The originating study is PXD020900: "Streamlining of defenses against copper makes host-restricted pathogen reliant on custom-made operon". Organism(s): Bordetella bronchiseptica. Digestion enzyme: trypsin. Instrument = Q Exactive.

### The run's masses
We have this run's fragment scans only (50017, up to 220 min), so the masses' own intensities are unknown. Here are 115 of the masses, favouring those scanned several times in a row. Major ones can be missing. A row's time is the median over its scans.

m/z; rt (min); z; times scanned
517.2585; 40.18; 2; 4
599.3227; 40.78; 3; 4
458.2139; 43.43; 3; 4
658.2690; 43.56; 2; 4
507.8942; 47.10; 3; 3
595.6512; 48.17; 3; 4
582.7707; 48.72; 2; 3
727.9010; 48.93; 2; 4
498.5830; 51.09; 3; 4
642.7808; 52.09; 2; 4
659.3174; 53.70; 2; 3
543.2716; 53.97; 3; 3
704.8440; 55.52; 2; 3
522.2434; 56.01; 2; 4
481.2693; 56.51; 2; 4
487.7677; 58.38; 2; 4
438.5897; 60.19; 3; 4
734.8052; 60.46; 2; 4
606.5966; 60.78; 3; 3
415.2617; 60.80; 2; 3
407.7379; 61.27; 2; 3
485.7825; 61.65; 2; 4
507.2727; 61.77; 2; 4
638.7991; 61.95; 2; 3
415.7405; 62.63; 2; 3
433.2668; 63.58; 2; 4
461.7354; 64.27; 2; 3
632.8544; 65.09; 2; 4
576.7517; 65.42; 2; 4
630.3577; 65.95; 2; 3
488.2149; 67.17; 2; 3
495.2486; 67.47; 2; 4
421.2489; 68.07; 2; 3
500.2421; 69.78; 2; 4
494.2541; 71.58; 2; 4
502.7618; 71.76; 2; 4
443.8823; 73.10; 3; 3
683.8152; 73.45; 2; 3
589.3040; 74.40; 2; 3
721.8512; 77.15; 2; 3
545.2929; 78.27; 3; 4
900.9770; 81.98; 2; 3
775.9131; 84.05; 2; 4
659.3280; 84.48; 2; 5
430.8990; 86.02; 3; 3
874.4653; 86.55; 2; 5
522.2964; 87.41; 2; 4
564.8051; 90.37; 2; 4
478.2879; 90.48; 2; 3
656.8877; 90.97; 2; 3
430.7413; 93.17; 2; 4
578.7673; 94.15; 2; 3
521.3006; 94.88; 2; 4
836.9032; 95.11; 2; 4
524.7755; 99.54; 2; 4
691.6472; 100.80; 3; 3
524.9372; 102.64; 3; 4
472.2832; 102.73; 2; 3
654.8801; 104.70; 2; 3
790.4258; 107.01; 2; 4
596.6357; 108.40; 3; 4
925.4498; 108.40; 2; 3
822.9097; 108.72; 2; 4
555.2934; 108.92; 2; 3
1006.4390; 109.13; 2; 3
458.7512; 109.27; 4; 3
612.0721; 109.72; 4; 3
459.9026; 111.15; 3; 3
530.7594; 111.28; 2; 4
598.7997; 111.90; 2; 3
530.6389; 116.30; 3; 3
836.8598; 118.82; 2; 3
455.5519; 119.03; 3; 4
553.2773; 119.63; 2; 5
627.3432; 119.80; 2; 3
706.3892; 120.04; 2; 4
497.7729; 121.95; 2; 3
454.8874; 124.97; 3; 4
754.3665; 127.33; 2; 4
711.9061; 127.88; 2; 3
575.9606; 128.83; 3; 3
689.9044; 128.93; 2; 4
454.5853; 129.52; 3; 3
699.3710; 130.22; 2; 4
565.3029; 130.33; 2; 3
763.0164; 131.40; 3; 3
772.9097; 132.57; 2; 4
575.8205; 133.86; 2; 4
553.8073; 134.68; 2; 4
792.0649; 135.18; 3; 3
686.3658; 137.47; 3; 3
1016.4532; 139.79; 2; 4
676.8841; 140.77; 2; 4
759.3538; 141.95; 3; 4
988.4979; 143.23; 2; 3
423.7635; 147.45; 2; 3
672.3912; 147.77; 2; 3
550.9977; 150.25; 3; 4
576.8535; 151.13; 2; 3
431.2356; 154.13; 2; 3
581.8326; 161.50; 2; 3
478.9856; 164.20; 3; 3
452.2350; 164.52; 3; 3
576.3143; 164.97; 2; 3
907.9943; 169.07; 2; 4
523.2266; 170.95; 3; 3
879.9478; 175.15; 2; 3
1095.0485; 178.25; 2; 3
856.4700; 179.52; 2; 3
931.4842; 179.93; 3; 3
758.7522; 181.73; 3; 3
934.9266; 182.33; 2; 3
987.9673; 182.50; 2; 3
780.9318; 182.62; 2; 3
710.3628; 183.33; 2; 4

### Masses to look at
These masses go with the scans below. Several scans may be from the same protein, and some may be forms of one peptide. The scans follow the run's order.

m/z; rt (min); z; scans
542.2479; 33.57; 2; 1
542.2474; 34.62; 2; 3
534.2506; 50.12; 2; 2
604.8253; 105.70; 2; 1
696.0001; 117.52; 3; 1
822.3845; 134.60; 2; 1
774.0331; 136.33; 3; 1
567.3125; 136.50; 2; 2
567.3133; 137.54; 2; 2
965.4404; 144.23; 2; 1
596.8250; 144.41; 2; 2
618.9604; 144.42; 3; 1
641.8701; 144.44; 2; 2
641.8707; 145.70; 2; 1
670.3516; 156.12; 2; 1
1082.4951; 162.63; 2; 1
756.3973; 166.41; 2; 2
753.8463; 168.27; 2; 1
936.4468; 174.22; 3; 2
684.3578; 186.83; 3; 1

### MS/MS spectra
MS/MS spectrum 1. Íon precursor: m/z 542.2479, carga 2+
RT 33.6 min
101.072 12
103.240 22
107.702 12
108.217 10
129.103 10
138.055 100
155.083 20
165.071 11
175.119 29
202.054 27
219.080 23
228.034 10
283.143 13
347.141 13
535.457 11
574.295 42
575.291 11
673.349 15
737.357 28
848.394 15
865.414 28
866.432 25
Rank 1: AM(ox)QYGAEAAR (good, 90%)
Source protein: Argininosuccinate synthase (argG, Q7WKW7)
Fragment annotation:
101.07	imm. Q
155.08	b(2)-CH4SO
175.12	y(1)
219.08	b(2)
283.14	b(3)-CH4SO
347.14	b(3)
574.30	y(6)
737.36	y(7)
848.39	y(8)-NH3
865.41	y(8)

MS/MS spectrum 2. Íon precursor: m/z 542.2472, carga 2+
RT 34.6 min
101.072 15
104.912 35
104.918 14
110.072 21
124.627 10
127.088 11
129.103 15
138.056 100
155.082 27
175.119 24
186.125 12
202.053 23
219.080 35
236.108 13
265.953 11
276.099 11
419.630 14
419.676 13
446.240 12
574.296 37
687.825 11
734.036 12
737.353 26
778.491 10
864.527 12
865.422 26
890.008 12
Same precursor as scan 1. Shared peaks include scan 1's b(2), y(1), y(6), y(7) and y(8).
Rank 1: AM(ox)QYGAEAAR (firm, 99%)
Source protein: Argininosuccinate synthase (argG, Q7WKW7)
Fragment annotation:
101.07	imm. Q
155.08	b(2)-CH4SO
175.12	y(1)
219.08	b(2)
446.24	y(4)
574.30	y(6)
737.35	y(7)
865.42	y(8)

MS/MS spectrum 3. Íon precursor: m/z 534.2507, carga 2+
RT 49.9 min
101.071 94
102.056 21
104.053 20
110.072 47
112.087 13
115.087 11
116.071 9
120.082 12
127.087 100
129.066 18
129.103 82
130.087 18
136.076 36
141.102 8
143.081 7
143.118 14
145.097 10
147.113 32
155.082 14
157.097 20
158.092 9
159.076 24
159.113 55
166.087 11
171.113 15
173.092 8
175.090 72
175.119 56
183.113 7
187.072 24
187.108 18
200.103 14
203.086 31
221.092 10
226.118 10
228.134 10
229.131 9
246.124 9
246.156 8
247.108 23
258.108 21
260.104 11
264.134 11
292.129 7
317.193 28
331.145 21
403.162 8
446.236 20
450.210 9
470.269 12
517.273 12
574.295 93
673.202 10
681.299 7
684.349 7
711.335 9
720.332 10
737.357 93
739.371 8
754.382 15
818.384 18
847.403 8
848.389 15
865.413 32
Compared with scan 2, the neutral mass is about 15.99 Da lighter. Recurring here: that scan's y(1), y(4), y(6), y(7) and y(8). Shifted by that mass: that scan's b(2) to 203.09.
Rank 1: AMQYGAEAAR (firm, 99%)
Source protein: Argininosuccinate synthase (argG, Q7WKW7)
Fragment annotation:
101.07	imm. Q
102.06	imm. E
104.05	imm. M
112.09	imm. R-NH3
136.08	imm. Y
158.09	y(1)-NH3
175.09	a(2)
175.12	y(1)
203.09	b(2)
229.13	y(2)-NH3
246.16	y(2)
258.11	GAE internal
292.13	YGA internal
317.19	y(3)
331.15	b(3)
446.24	y(4)
517.27	y(5)
574.30	y(6)
720.33	y(7)-NH3
737.36	y(7)
847.40	y(8)-H2O
848.39	y(8)-NH3
865.41	y(8)

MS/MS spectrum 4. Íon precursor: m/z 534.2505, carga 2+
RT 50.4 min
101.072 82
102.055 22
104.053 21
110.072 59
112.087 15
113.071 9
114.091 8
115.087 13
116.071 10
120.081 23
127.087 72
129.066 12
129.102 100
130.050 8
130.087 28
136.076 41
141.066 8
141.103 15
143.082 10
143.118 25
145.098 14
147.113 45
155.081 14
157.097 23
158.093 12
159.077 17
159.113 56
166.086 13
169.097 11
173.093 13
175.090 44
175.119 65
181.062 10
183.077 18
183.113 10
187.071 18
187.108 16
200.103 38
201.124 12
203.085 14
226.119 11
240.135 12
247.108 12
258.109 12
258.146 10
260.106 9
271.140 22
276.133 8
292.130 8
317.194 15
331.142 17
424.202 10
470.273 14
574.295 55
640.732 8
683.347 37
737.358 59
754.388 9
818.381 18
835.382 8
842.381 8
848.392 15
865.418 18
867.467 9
Same precursor as scan 3. Shared peaks include scan 3's b(2), b(3), y(1), y(3), y(6), y(7) and y(8).
Rank 1: AMQYGAEAAR (firm, 99%)
Source protein: Argininosuccinate synthase (argG, Q7WKW7)
Fragment annotation:
101.07	imm. Q
102.06	imm. E
104.05	imm. M
112.09	imm. R-NH3
136.08	imm. Y
158.09	y(1)-NH3
175.09	a(2)
175.12	y(1)
203.09	b(2)
258.11	GAE internal
292.13	YGA internal
317.19	y(3)
331.14	b(3)
424.20	y(8)-H2O++
574.30	y(6)
737.36	y(7)
848.39	y(8)-NH3
865.42	y(8)

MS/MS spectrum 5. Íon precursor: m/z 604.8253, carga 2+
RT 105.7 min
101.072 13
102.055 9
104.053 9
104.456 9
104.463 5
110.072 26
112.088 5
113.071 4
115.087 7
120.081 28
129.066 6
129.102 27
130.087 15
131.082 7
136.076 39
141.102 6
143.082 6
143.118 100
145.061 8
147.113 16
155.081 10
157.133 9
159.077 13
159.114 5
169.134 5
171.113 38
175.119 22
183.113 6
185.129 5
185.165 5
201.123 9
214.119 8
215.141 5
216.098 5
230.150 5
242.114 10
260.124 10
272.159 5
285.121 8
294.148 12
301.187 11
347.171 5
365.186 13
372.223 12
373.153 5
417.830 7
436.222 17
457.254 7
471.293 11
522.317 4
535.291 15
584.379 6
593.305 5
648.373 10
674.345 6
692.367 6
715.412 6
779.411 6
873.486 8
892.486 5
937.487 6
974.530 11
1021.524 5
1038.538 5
Rank 1: AVTGTMLVAAM(ox)K (firm, 99%)
Source protein: Argininosuccinate synthase (argG, Q7WKW7)
Fragment annotation:
104.05	imm. M
129.10	y(1)-H2O
130.09	y(1)-NH3
143.12	a(2)
147.11	y(1)
171.11	b(2)
230.15	y(2)-CH4SO
242.11	TGT-H2O internal
260.12	TGT internal
272.16	b(3)
294.15	y(2)
301.19	y(3)-CH4SO
365.19	y(3)
372.22	y(4)-CH4SO
436.22	y(4)
471.29	y(5)-CH4SO
535.29	y(5)
584.38	y(6)-CH4SO
648.37	y(6)
674.35	b(7)
715.41	y(7)-CH4SO
779.41	y(7)
873.49	y(9)-CH4SO
937.49	y(9)
974.53	y(10)-CH4SO
1021.52	y(10)-NH3
1038.54	y(10)

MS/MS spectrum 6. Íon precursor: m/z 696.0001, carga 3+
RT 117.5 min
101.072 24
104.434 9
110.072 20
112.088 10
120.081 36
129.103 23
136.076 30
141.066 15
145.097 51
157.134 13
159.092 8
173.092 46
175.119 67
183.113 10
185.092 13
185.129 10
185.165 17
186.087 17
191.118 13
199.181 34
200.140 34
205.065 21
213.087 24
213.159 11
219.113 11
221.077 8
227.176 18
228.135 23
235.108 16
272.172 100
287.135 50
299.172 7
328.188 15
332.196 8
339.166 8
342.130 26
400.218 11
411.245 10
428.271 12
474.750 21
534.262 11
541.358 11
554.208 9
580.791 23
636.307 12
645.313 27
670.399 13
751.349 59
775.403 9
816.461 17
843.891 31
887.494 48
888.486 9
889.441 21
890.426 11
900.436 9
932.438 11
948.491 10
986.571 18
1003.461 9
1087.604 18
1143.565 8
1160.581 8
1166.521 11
Rank 1: TANLGQPDEPDYDEIPRR (firm, 99%)
Source protein: Argininosuccinate synthase (argG, Q7WKW7)
Fragment annotation:
101.07	imm. Q
112.09	imm. R-NH3
136.08	imm. Y
145.10	a(2)
173.09	b(2)
175.12	y(1)
287.14	b(3)
299.17	ANL internal
342.13	PDE internal
400.22	b(4)
411.25	y(3)-NH3
428.27	y(3)
474.75	y(7)++
541.36	y(4)
554.21	PDEPD internal
580.79	y(9)++
636.31	y(10)-H2O++
645.31	y(10)++
670.40	y(5)
751.35	y(12)++
843.89	y(14)++
900.44	y(15)++
948.49	y(7)
1160.58	y(9)

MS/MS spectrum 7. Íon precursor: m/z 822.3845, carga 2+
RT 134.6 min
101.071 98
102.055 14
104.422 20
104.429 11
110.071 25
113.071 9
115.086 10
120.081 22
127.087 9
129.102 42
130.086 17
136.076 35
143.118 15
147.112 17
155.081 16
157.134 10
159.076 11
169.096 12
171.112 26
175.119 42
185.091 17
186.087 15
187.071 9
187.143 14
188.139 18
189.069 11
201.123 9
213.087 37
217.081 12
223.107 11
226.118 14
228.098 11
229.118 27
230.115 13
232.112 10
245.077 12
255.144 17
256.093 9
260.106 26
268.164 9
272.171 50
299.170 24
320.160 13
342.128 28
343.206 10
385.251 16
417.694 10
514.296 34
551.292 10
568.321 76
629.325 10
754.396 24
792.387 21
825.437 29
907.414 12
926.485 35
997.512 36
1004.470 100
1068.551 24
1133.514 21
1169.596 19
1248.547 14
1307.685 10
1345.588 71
Rank 1: LGQPDEPDYDEIPR (firm, 99%)
Source protein: Argininosuccinate synthase (argG, Q7WKW7)
Fragment annotation:
101.07	imm. Q
102.06	imm. E
136.08	imm. Y
143.12	a(2)
171.11	b(2)
175.12	y(1)
255.14	y(2)-NH3
272.17	y(2)
299.17	b(3)
342.13	PDE internal
385.25	y(3)
514.30	y(4)
629.33	y(5)
792.39	y(6)
907.41	y(7)
1004.47	y(8)
1133.51	y(9)
1248.55	y(10)
1345.59	y(11)

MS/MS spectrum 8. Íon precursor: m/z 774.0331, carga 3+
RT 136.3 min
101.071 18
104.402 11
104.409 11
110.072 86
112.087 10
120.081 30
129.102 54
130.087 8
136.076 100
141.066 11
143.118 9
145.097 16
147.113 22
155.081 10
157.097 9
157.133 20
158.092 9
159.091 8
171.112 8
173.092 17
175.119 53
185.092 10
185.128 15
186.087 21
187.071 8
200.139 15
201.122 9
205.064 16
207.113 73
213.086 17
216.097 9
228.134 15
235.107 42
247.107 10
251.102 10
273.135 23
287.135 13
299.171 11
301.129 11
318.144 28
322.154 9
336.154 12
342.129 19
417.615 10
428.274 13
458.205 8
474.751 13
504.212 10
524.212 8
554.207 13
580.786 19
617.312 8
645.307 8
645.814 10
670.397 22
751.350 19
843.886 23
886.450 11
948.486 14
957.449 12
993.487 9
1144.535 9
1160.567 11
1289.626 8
Compared with scan 6, the neutral mass is about 234.10 Da heavier. Shared peaks include scan 6's y(5), y(7), y(7)++, y(9), y(9)++, y(10)++, y(12)++ and y(14)++.
Rank 1: AYTANLGQPDEPDYDEIPRR (firm, 99%)
Source protein: Argininosuccinate synthase (argG, Q7WKW7)
Fragment annotation:
101.07	imm. Q
112.09	imm. R-NH3
136.08	imm. Y
143.12	LG-CO internal
145.10	TA-CO internal
155.08	TA-H2O internal
158.09	y(1)-NH3
171.11	LG internal
173.09	TA internal
175.12	y(1)
185.09	PD-CO internal
186.09	AN internal
200.14	NL-CO internal
207.11	a(2)
213.09	PD internal
228.13	NL internal
235.11	b(2)
287.14	TAN internal
299.17	ANL internal
318.14	b(3)-H2O
336.15	b(3)
342.13	PDE internal
428.27	y(3)
474.75	y(7)++
504.21	b(5)-NH3
554.21	PDEPD internal
580.79	y(9)++
645.31	y(10)++
645.81	y(10)++ isotope
670.40	y(5)
751.35	y(12)++
843.89	y(14)++
948.49	y(7)
957.45	y(16)++
1160.57	y(9)

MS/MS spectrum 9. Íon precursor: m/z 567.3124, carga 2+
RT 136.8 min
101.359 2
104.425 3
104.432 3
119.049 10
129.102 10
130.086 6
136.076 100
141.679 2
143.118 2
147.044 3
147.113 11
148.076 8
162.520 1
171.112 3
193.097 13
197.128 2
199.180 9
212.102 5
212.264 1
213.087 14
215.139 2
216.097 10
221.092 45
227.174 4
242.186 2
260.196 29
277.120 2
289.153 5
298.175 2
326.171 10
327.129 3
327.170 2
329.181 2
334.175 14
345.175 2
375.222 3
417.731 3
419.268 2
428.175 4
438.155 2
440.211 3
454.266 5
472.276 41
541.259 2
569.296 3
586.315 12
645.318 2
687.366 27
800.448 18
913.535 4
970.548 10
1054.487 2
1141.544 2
Rank 1: YGLLTNPDLK (firm, 99%)
Source protein: Argininosuccinate synthase (argG, Q7WKW7)
Fragment annotation:
129.10	y(1)-H2O
130.09	y(1)-NH3
136.08	imm. Y
143.12	GL-CO internal
147.11	y(1)
171.11	GL internal
193.10	a(2)
197.13	LT-H2O internal
199.18	LL-CO internal
212.10	NP internal
213.09	PD internal
215.14	LT internal
216.10	TN internal
221.09	b(2)
227.17	LL internal
242.19	y(2)-H2O
260.20	y(2)
326.17	PDL internal
327.13	NPD internal
329.18	LTN internal
334.18	b(3)
375.22	y(3)
428.18	TNPD internal
440.21	NPDL internal
454.27	y(4)-H2O
472.28	y(4)
569.30	y(5)-NH3
586.32	y(5)
645.32	b(6)-NH3
687.37	y(6)
800.45	y(7)
913.54	y(8)
970.55	y(9)

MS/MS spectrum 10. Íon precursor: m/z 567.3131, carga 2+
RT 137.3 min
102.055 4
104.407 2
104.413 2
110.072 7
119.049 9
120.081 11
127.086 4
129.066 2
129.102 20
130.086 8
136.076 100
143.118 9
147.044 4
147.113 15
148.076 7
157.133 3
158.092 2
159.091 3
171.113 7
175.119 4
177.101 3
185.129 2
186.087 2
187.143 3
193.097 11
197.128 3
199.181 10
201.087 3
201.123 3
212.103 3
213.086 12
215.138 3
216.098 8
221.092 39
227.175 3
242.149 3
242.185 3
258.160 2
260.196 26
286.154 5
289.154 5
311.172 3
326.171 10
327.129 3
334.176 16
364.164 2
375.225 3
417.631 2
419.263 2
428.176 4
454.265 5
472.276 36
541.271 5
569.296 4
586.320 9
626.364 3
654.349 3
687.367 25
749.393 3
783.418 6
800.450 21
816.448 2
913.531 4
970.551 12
Same precursor as scan 9. Recurring here: scan 9's y(2), y(3), y(4), y(5), y(6), y(7), y(8) and y(9).
Rank 1: YGLLTNPDLK (firm, 99%)
Source protein: Argininosuccinate synthase (argG, Q7WKW7)
Fragment annotation:
129.10	y(1)-H2O
130.09	y(1)-NH3
136.08	imm. Y
143.12	GL-CO internal
147.11	y(1)
171.11	GL internal
187.14	LT-CO internal
193.10	a(2)
197.13	LT-H2O internal
199.18	LL-CO internal
212.10	NP internal
213.09	PD internal
215.14	LT internal
216.10	TN internal
221.09	b(2)
227.18	LL internal
242.19	y(2)-H2O
260.20	y(2)
326.17	PDL internal
327.13	NPD internal
334.18	b(3)
375.23	y(3)
428.18	TNPD internal
454.27	y(4)-H2O
472.28	y(4)
569.30	y(5)-NH3
586.32	y(5)
687.37	y(6)
783.42	y(7)-NH3
800.45	y(7)
913.53	y(8)
970.55	y(9)

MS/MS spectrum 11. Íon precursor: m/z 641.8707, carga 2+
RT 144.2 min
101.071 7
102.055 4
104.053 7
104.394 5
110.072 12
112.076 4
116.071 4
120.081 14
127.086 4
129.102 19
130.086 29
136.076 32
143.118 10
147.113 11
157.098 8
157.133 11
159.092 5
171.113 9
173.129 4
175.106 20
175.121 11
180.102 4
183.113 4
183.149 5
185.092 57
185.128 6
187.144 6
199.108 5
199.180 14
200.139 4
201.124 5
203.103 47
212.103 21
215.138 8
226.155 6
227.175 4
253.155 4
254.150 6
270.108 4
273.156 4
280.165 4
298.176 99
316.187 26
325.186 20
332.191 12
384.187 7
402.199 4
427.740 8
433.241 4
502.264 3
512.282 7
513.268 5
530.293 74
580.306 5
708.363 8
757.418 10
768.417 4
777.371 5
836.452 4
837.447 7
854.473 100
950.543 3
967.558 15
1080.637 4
Rank 1: TTILPNLPTGQK (firm, 99%)
Source protein: Argininosuccinate synthase (argG, Q7WKW7)
Fragment annotation:
101.07	imm. Q
129.10	y(1)-H2O
130.09	y(1)-NH3
147.11	y(1)
171.11	PT-CO internal
175.11	a(2)
185.09	b(2)-H2O
187.14	TI-CO internal
199.11	PT internal
199.18	IL-CO internal
203.10	b(2)
212.10	PN internal
215.14	TI internal
227.18	IL internal
298.18	b(3)-H2O
316.19	b(3)
325.19	LPN internal
332.19	y(3)
384.19	PTGQ internal
427.74	y(8)++
433.24	y(4)
512.28	y(5)-H2O
513.27	y(5)-NH3
530.29	y(5)
580.31	PNLPTG internal
757.42	y(7)
837.45	y(8)-NH3
854.47	y(8)
967.56	y(9)
1080.64	y(10)

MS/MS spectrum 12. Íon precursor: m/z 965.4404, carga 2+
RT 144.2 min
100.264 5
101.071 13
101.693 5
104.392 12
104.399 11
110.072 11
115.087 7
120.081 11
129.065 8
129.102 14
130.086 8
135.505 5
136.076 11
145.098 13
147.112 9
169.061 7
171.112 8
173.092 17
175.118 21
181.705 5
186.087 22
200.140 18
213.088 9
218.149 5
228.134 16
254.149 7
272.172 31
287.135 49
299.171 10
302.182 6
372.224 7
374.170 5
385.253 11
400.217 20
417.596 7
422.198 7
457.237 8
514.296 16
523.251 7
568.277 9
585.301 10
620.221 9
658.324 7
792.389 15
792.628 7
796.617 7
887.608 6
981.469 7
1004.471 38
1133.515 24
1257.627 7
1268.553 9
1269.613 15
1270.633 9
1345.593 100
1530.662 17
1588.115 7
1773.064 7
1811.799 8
Against scan 6, the neutral mass is about 156.11 Da lighter. Shared peaks include that scan's b(2), b(3), b(4) and y(1). Shifted by that mass: that scan's y(4) to 385.25 (y(3) here), y(5) to 514.30 (y(4) here), y(7) to 792.39 (y(6) here), y(9) to 1004.47 (y(8) here).
Rank 1: TANLGQPDEPDYDEIPR (firm, 99%)
Source protein: Argininosuccinate synthase (argG, Q7WKW7)
Fragment annotation:
101.07	imm. Q
136.08	imm. Y
145.10	a(2)
171.11	LG internal
173.09	b(2)
175.12	y(1)
186.09	AN internal
200.14	NL-CO internal
213.09	PD internal
228.13	NL internal
272.17	y(2)
287.14	b(3)
299.17	ANL internal
372.22	a(4)
385.25	y(3)
400.22	b(4)
457.24	b(5)
514.30	y(4)
568.28	b(6)-NH3
585.30	b(6)
620.22	PDYDE internal
792.39	y(6)
1004.47	y(8)
1133.52	y(9)
1345.59	y(11)
1530.66	y(13)
1811.80	y(16)-NH3

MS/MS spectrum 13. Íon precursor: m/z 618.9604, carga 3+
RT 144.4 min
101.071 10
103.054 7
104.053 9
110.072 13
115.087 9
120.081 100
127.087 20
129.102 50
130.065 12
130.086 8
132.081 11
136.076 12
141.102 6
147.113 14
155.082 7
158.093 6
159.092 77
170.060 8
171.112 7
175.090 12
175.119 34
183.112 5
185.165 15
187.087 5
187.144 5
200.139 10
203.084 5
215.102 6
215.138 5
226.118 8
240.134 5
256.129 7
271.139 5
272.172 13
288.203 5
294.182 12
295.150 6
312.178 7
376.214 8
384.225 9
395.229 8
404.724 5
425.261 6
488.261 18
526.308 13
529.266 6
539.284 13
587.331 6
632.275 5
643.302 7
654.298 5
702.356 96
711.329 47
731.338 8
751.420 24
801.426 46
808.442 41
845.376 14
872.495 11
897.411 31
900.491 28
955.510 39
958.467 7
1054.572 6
Rank 1: AMKEDGVNIWGDGSTFK (firm, 99%)
Source protein: Argininosuccinate synthase (argG, Q7WKW7)
Fragment annotation:
104.05	imm. M
120.08	imm. F
129.10	y(1)-H2O
130.09	y(1)-NH3
147.11	y(1)
159.09	imm. W
175.09	a(2)
203.08	b(2)
271.14	GVN internal
294.18	y(2)
384.23	GVNI internal
395.23	y(3)
539.28	y(5)
632.28	b(6)
654.30	y(6)
711.33	y(7)
731.34	b(7)
845.38	b(8)
897.41	y(8)
958.47	b(9)

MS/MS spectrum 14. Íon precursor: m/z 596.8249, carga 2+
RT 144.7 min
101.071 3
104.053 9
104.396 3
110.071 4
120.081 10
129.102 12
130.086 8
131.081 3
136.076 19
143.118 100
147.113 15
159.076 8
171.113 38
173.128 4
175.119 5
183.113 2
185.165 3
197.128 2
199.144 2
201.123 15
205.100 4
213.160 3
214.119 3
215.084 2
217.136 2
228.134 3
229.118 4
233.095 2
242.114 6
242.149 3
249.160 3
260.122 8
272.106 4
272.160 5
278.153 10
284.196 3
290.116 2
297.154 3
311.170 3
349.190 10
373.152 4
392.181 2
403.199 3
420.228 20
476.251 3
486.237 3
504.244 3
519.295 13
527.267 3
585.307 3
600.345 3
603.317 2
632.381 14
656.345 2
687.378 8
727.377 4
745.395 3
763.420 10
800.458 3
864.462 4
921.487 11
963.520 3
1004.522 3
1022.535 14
Compared with scan 5, the neutral mass is about 16.00 Da lighter. The peaks in common include scan 5's b(2), b(3) and y(1). Moved by the same mass: that scan's y(2) to 278.15, y(3) to 349.19, y(4) to 420.23, y(5) to 519.30, y(6) to 632.38.
Rank 1: AVTGTMLVAAMK (firm, 99%)
Source protein: Argininosuccinate synthase (argG, Q7WKW7)
Fragment annotation:
104.05	imm. M
129.10	y(1)-H2O
130.09	y(1)-NH3
131.08	TG-CO internal
143.12	a(2)
147.11	y(1)
159.08	TG internal
171.11	b(2)
173.13	VT-CO internal
183.11	VT-H2O internal
185.17	LV-CO internal
201.12	VT internal
205.10	TM-CO internal
213.16	LV internal
215.08	TM-H2O internal
233.10	TM internal
242.11	TGT-H2O internal
242.15	VAA internal
260.12	TGT internal
272.11	GTM-H2O internal
272.16	b(3)
278.15	y(2)
284.20	LVA internal
290.12	GTM internal
311.17	b(4)-H2O
349.19	y(3)
403.20	y(4)-NH3
420.23	y(4)
519.30	y(5)
632.38	y(6)
656.35	b(7)-H2O
763.42	y(7)
864.46	y(8)
921.49	y(9)
1004.52	y(10)-H2O
1022.54	y(10)

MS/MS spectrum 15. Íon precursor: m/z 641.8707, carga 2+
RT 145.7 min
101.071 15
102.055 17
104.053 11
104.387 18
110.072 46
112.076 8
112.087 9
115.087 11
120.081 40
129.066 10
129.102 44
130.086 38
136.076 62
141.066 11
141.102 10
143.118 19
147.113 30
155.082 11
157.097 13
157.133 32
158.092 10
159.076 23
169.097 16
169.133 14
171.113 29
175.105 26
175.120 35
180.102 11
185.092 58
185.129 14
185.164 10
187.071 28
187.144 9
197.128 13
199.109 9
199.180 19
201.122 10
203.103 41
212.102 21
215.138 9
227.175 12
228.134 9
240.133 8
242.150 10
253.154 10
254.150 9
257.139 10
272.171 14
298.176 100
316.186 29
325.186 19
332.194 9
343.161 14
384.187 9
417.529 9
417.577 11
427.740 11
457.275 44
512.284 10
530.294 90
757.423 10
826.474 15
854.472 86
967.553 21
The same precursor as scan 11, but 2 min later. Recurring here: scan 11's b(3), y(1), y(3), y(5), y(7), y(8), y(8)++ and y(9).
Rank 1: TTILPNLPTGQK (firm, 99%)
Source protein: Argininosuccinate synthase (argG, Q7WKW7)
Fragment annotation:
101.07	imm. Q
129.10	y(1)-H2O
130.09	y(1)-NH3
147.11	y(1)
175.11	a(2)
185.09	b(2)-H2O
203.10	b(2)
298.18	b(3)-H2O
316.19	b(3)
325.19	LPN internal
332.19	y(3)
384.19	PTGQ internal
427.74	y(8)++
512.28	y(5)-H2O
530.29	y(5)
757.42	y(7)
854.47	y(8)
967.55	y(9)

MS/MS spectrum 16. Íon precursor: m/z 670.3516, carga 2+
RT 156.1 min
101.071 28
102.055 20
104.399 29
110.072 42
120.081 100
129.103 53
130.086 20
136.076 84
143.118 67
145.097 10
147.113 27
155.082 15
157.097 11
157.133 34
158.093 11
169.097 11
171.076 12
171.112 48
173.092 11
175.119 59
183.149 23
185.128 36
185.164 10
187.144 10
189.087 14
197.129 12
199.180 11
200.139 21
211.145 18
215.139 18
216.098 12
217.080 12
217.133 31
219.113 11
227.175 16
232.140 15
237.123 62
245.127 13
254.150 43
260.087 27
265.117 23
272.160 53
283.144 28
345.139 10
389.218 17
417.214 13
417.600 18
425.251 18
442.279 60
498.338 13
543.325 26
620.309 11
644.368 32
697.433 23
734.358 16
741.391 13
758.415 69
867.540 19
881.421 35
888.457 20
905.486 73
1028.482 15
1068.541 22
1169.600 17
Rank 1: GLTYFNTTPIGR (firm, 99%)
Source protein: Argininosuccinate synthase (argG, Q7WKW7)
Fragment annotation:
120.08	imm. F
136.08	imm. Y
143.12	a(2)
158.09	y(1)-NH3
171.11	b(2)
175.12	y(1)
183.15	PI-CO internal
187.14	LT-CO internal
197.13	LT-H2O internal
211.15	PI internal
215.14	LT internal
216.10	NT internal
232.14	y(2)
237.12	TY-CO internal
254.15	b(3)-H2O
265.12	TY internal
272.16	b(3)
417.21	b(4)-H2O
425.25	y(4)-NH3
442.28	y(4)
543.33	y(5)
644.37	y(6)
741.39	y(7)-NH3
758.42	y(7)
888.46	y(8)-NH3
905.49	y(8)
1068.54	y(9)
1169.60	y(10)

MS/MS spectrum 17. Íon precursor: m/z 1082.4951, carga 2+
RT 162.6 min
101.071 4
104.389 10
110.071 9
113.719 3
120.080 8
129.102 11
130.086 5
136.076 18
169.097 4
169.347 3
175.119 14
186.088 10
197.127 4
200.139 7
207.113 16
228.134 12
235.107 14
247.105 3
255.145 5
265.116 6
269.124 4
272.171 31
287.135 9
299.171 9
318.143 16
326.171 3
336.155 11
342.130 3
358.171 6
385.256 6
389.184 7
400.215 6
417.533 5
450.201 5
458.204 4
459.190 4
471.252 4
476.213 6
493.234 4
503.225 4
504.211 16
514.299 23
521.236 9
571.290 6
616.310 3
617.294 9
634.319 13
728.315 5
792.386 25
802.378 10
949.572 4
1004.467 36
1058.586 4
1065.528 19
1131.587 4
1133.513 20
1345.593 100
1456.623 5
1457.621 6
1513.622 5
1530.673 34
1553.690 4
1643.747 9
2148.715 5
Compared with scan 8, this peptide measures about 156.10 Da lighter. The peaks in common include scan 8's b(2), b(3) and y(1). Moved by the same mass: scan 8's y(3) to 272.17 (y(2) here), y(5) to 514.30 (y(4) here), y(7) to 792.39 (y(6) here), y(9) to 1004.47 (y(8) here).
Rank 1: AYTANLGQPDEPDYDEIPR (firm, 99%)
Source protein: Argininosuccinate synthase (argG, Q7WKW7)
Fragment annotation:
101.07	imm. Q
136.08	imm. Y
175.12	y(1)
186.09	AN internal
200.14	NL-CO internal
207.11	a(2)
228.13	NL internal
235.11	b(2)
255.15	y(2)-NH3
265.12	YT internal
269.12	TAN-H2O internal
272.17	y(2)
287.14	TAN internal
299.17	ANL internal
318.14	b(3)-H2O
336.16	b(3)
342.13	PDE internal
385.26	y(3)
389.18	b(4)-H2O
450.20	YTAN internal
503.23	b(5)-H2O
504.21	b(5)-NH3
514.30	y(4)
521.24	b(5)
616.31	b(6)-H2O
617.29	b(6)-NH3
634.32	b(6)
728.32	y(12)-H2O++
792.39	y(6)
802.38	b(8)-NH3
1004.47	y(8)
1133.51	y(9)
1345.59	y(11)
1456.62	y(12)-NH3
1457.62	y(12)-NH3 isotope
1530.67	y(13)
1643.75	y(14)

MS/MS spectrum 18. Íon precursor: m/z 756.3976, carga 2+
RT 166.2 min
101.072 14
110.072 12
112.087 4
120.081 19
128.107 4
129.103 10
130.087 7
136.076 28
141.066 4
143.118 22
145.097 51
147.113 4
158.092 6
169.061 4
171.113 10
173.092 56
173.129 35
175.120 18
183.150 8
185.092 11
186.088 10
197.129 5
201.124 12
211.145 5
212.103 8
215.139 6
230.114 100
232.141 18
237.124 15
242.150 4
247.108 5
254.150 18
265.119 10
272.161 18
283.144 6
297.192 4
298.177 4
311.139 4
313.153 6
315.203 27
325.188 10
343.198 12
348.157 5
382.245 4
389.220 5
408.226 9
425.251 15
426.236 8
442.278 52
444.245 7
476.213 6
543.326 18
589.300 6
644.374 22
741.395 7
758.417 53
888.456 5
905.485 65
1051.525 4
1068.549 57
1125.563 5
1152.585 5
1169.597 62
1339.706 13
Against scan 16, the neutral mass is about 172.09 Da heavier. Recurring here: that scan's y(2), y(4), y(5), y(6), y(7), y(8), y(9) and y(10). Shifted by that mass: that scan's b(2) to 343.20 (b(4) here), b(3) to 444.25 (b(5) here).
Rank 1: TAGLTYFNTTPIGR (firm, 99%)
Source protein: Argininosuccinate synthase (argG, Q7WKW7)
Fragment annotation:
112.09	imm. R-NH3
120.08	imm. F
136.08	imm. Y
143.12	GL-CO internal
145.10	a(2)
158.09	y(1)-NH3
171.11	GL internal
173.09	b(2)
175.12	y(1)
183.15	PI-CO internal
197.13	LT-H2O internal
211.15	PI internal
212.10	b(3)-H2O
215.14	LT internal
230.11	b(3)
232.14	y(2)
237.12	TY-CO internal
242.15	AGL internal
247.11	TY-H2O internal
254.15	GLT-H2O internal
265.12	TY internal
272.16	GLT internal
283.14	YF-CO internal
311.14	YF internal
315.20	a(4)
325.19	b(4)-H2O
343.20	b(4)
425.25	y(4)-NH3
426.24	b(5)-H2O
442.28	y(4)
444.25	b(5)
543.33	y(5)
589.30	b(6)-H2O
644.37	y(6)
741.40	y(7)-NH3
758.42	y(7)
888.46	y(8)-NH3
905.49	y(8)
1051.53	y(9)-NH3
1068.55	y(9)
1169.60	y(10)
1339.71	y(12)

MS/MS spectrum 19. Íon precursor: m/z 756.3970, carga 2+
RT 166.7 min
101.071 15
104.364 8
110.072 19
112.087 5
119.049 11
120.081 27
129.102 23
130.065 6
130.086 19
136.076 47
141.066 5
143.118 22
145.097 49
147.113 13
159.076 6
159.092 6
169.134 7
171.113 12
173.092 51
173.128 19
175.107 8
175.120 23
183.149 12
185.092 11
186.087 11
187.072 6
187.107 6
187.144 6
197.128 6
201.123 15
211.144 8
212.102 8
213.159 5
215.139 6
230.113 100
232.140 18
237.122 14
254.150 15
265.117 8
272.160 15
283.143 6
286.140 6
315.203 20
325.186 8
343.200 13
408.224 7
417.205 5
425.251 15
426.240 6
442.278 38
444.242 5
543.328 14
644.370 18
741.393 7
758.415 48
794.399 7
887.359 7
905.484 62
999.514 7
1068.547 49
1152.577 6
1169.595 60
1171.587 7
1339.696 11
The same precursor as scan 18. Shared peaks include that scan's y(4), y(5), y(6), y(7), y(8), y(9), y(10) and y(12).
Rank 1: TAGLTYFNTTPIGR (firm, 99%)
Source protein: Argininosuccinate synthase (argG, Q7WKW7)
Fragment annotation:
112.09	imm. R-NH3
120.08	imm. F
136.08	imm. Y
143.12	GL-CO internal
145.10	a(2)
171.11	GL internal
173.09	b(2)
175.12	y(1)
183.15	PI-CO internal
187.14	LT-CO internal
197.13	LT-H2O internal
211.14	PI internal
212.10	b(3)-H2O
215.14	LT internal
230.11	b(3)
232.14	y(2)
237.12	TY-CO internal
254.15	GLT-H2O internal
265.12	TY internal
272.16	GLT internal
315.20	a(4)
325.19	b(4)-H2O
343.20	b(4)
425.25	y(4)-NH3
442.28	y(4)
444.24	b(5)
543.33	y(5)
644.37	y(6)
741.39	y(7)-NH3
758.42	y(7)
905.48	y(8)
1068.55	y(9)
1152.58	y(10)-NH3
1169.60	y(10)
1339.70	y(12)

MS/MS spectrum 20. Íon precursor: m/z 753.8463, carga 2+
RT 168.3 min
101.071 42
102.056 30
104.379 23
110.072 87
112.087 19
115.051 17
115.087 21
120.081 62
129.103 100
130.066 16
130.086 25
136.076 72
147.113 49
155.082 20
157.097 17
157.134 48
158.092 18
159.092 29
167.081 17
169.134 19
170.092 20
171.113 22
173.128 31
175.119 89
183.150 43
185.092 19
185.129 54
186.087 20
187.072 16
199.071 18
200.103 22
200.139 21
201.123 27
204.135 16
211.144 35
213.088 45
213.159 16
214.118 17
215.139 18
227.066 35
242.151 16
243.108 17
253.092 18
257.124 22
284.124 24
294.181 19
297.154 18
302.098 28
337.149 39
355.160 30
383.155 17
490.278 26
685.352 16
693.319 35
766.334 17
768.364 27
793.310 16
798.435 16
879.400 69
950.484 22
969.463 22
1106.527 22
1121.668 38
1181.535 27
Rank 1: EDGVNIWGD(-h2o)GSTFK (speculative, 30%); else something else (fair, 70%)
Source protein: Argininosuccinate synthase (argG, Q7WKW7), if the peptide is right
Fragment annotation:
102.06	a(1)
120.08	imm. F
129.10	y(1)-H2O
130.09	y(1)-NH3
147.11	y(1)
159.09	imm. W
227.07	b(2)-H2O
294.18	y(2)
302.10	b(3)
383.16	b(4)-H2O
693.32	y(7)
879.40	y(8)
1106.53	y(10)

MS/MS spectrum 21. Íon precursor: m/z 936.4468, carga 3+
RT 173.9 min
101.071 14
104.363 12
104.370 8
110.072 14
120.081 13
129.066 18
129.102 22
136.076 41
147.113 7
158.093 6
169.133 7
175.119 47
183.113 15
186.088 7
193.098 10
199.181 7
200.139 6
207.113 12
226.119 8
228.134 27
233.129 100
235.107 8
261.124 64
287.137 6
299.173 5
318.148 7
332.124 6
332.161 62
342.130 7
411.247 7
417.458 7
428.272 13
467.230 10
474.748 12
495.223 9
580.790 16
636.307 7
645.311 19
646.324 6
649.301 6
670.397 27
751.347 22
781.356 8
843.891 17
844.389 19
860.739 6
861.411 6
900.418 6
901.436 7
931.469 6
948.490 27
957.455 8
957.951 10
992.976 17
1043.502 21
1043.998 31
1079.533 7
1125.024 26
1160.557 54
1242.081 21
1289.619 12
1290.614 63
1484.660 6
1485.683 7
Against scan 8, the neutral mass is about 487.24 Da heavier. Shared peaks include scan 8's y(7), y(7)++, y(9), y(9)++, y(10)++, y(12)++, y(14)++ and y(16)++.
Rank 1: GAVPYAYTANLGQPDEPDYDEIPRR (firm, 99%)
Source protein: Argininosuccinate synthase (argG, Q7WKW7)
Fragment annotation:
101.07	a(2)
129.07	b(2)
136.08	imm. Y
158.09	y(1)-NH3
175.12	y(1)
186.09	AN internal
200.14	a(3)
207.11	YA-CO internal
226.12	QP internal
228.13	b(3)
233.13	PY-CO internal
235.11	YA internal
261.12	PY internal
287.14	TAN internal
299.17	ANL internal
332.16	PYA internal
342.13	PDE internal
411.25	y(3)-NH3
428.27	y(3)
474.75	y(7)++
495.22	PYAY internal
580.79	y(9)++
636.31	y(10)-H2O++
645.31	y(10)++
670.40	y(5)
751.35	y(12)++
843.89	y(14)++
844.39	y(14)++ isotope
860.74	y(22)+++
900.42	y(15)++
931.47	y(7)-NH3
948.49	y(7)
957.46	y(16)++
957.95	y(16)++ isotope
992.98	y(17)++
1043.50	y(18)++
1044.00	y(18)++ isotope
1125.02	y(19)++
1160.56	y(9)
1242.08	y(21)++
1289.62	y(10)
1290.61	y(22)++
1484.66	y(12)-NH3

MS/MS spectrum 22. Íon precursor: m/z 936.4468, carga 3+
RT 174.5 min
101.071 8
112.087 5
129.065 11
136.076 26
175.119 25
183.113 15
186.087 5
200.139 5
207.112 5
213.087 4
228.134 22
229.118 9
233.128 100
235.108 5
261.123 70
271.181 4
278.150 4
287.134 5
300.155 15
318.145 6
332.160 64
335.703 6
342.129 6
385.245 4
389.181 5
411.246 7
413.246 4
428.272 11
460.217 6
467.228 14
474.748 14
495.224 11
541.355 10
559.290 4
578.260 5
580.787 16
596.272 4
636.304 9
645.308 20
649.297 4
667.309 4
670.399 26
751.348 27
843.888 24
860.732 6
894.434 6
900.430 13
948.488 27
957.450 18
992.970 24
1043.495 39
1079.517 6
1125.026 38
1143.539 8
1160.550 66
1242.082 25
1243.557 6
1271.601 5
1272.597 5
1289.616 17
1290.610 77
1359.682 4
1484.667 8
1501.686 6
The same precursor as scan 21. Recurring here: scan 21's y(15)++, y(16)++, y(17)++, y(18)++, y(19)++, y(21)++, y(22)++ and y(22)+++.
Rank 1: GAVPYAYTANLGQPDEPDYDEIPRR (firm, 99%)
Source protein: Argininosuccinate synthase (argG, Q7WKW7)
Fragment annotation:
101.07	a(2)
112.09	imm. R-NH3
129.07	b(2)
136.08	imm. Y
175.12	y(1)
186.09	AN internal
200.14	a(3)
207.11	YA-CO internal
213.09	PD internal
228.13	b(3)
233.13	PY-CO internal
235.11	YA internal
261.12	PY internal
271.18	y(4)++
287.13	TAN internal
332.16	PYA internal
335.70	y(5)++
342.13	PDE internal
411.25	y(3)-NH3
428.27	y(3)
474.75	y(7)++
495.22	PYAY internal
541.36	y(4)
559.29	b(6)
580.79	y(9)++
596.27	PYAYT internal
636.30	y(10)-H2O++
645.31	y(10)++
667.31	PYAYTA internal
670.40	y(5)
751.35	y(12)++
843.89	y(14)++
860.73	y(22)+++
894.43	b(9)
900.43	y(15)++
948.49	y(7)
957.45	y(16)++
992.97	y(17)++
1043.50	y(18)++
1125.03	y(19)++
1143.54	y(9)-NH3
1242.08	y(21)++
1271.60	y(10)-H2O
1272.60	y(10)-H2O isotope
1289.62	y(10)
1290.61	y(22)++
1484.67	y(12)-NH3
1501.69	y(12)

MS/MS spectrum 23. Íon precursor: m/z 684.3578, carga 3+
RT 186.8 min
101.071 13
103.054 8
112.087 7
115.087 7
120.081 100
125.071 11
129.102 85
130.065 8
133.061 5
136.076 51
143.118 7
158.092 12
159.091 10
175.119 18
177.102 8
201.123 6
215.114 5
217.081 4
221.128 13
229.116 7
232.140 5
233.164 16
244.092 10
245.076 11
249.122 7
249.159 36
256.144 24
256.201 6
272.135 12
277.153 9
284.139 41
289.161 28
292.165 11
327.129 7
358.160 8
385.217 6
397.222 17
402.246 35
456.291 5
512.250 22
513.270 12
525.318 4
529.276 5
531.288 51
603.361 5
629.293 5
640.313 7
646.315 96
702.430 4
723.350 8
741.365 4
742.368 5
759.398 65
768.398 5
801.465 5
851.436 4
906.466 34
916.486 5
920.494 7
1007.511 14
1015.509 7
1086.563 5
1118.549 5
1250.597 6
Rank 1: IYKPWLDQTFIDELGGR (firm, 99%)
Source protein: Argininosuccinate synthase (argG, Q7WKW7)
Fragment annotation:
101.07	imm. Q
112.09	imm. R-NH3
120.08	imm. F
136.08	imm. Y
158.09	y(1)-NH3
159.09	imm. W
175.12	y(1)
201.12	LD-CO internal
215.11	y(2)-NH3
217.08	DE-CO internal
221.13	TF-CO internal
229.12	LD internal
232.14	y(2)
244.09	DQ internal
245.08	DE internal
249.12	TF internal
249.16	a(2)
256.14	PW-CO internal
272.14	y(3)-NH3
277.15	b(2)
284.14	PW internal
289.16	y(3)
292.17	YK internal
358.16	IDE internal
385.22	y(4)-NH3
397.22	PWL internal
402.25	y(4)
512.25	PWLD internal
525.32	KPWL internal
531.29	y(5)
629.29	y(6)-NH3
646.32	y(6)
742.37	y(7)-NH3
759.40	y(7)
801.47	b(6)
906.47	y(8)
916.49	b(7)
1007.51	y(9)
1118.55	y(10)-NH3
1250.60	y(11)

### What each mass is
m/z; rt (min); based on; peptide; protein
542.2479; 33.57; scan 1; AM(ox)QYGAEAAR; argG
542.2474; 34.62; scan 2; AM(ox)QYGAEAAR; argG
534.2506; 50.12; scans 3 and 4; AMQYGAEAAR; argG
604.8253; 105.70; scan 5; AVTGTMLVAAM(ox)K; argG
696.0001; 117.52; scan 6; TANLGQPDEPDYDEIPRR; argG
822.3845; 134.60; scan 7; LGQPDEPDYDEIPR; argG
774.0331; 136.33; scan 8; AYTANLGQPDEPDYDEIPRR; argG
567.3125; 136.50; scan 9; YGLLTNPDLK; argG
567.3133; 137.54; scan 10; YGLLTNPDLK; argG
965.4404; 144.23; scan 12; TANLGQPDEPDYDEIPR; argG
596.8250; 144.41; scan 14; AVTGTMLVAAMK; argG
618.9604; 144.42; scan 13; AMKEDGVNIWGDGSTFK; argG
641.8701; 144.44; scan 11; TTILPNLPTGQK; argG
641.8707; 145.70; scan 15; TTILPNLPTGQK; argG
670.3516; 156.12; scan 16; GLTYFNTTPIGR; argG
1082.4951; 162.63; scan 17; AYTANLGQPDEPDYDEIPR; argG
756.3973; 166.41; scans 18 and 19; TAGLTYFNTTPIGR; argG
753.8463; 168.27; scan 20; EDGVNIWGD(-h2o)GSTFK (only a guess); argG, if the peptide is right
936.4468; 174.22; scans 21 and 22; GAVPYAYTANLGQPDEPDYDEIPRR; argG
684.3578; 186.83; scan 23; IYKPWLDQTFIDELGGR; argG

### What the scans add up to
- Scans 1, 2, 3, 4, 5, 6, 7, 8, 9, 10, 11, 12, 13, 14, 15, 16, 17, 18, 19, 21, 22 and 23: 14 peptides of Argininosuccinate synthase (argG, Q7WKW7). These scans cover residues 2-13, 35-69, 94-133 and 143-169 of its 445 residues. Scan 20 may belong here too.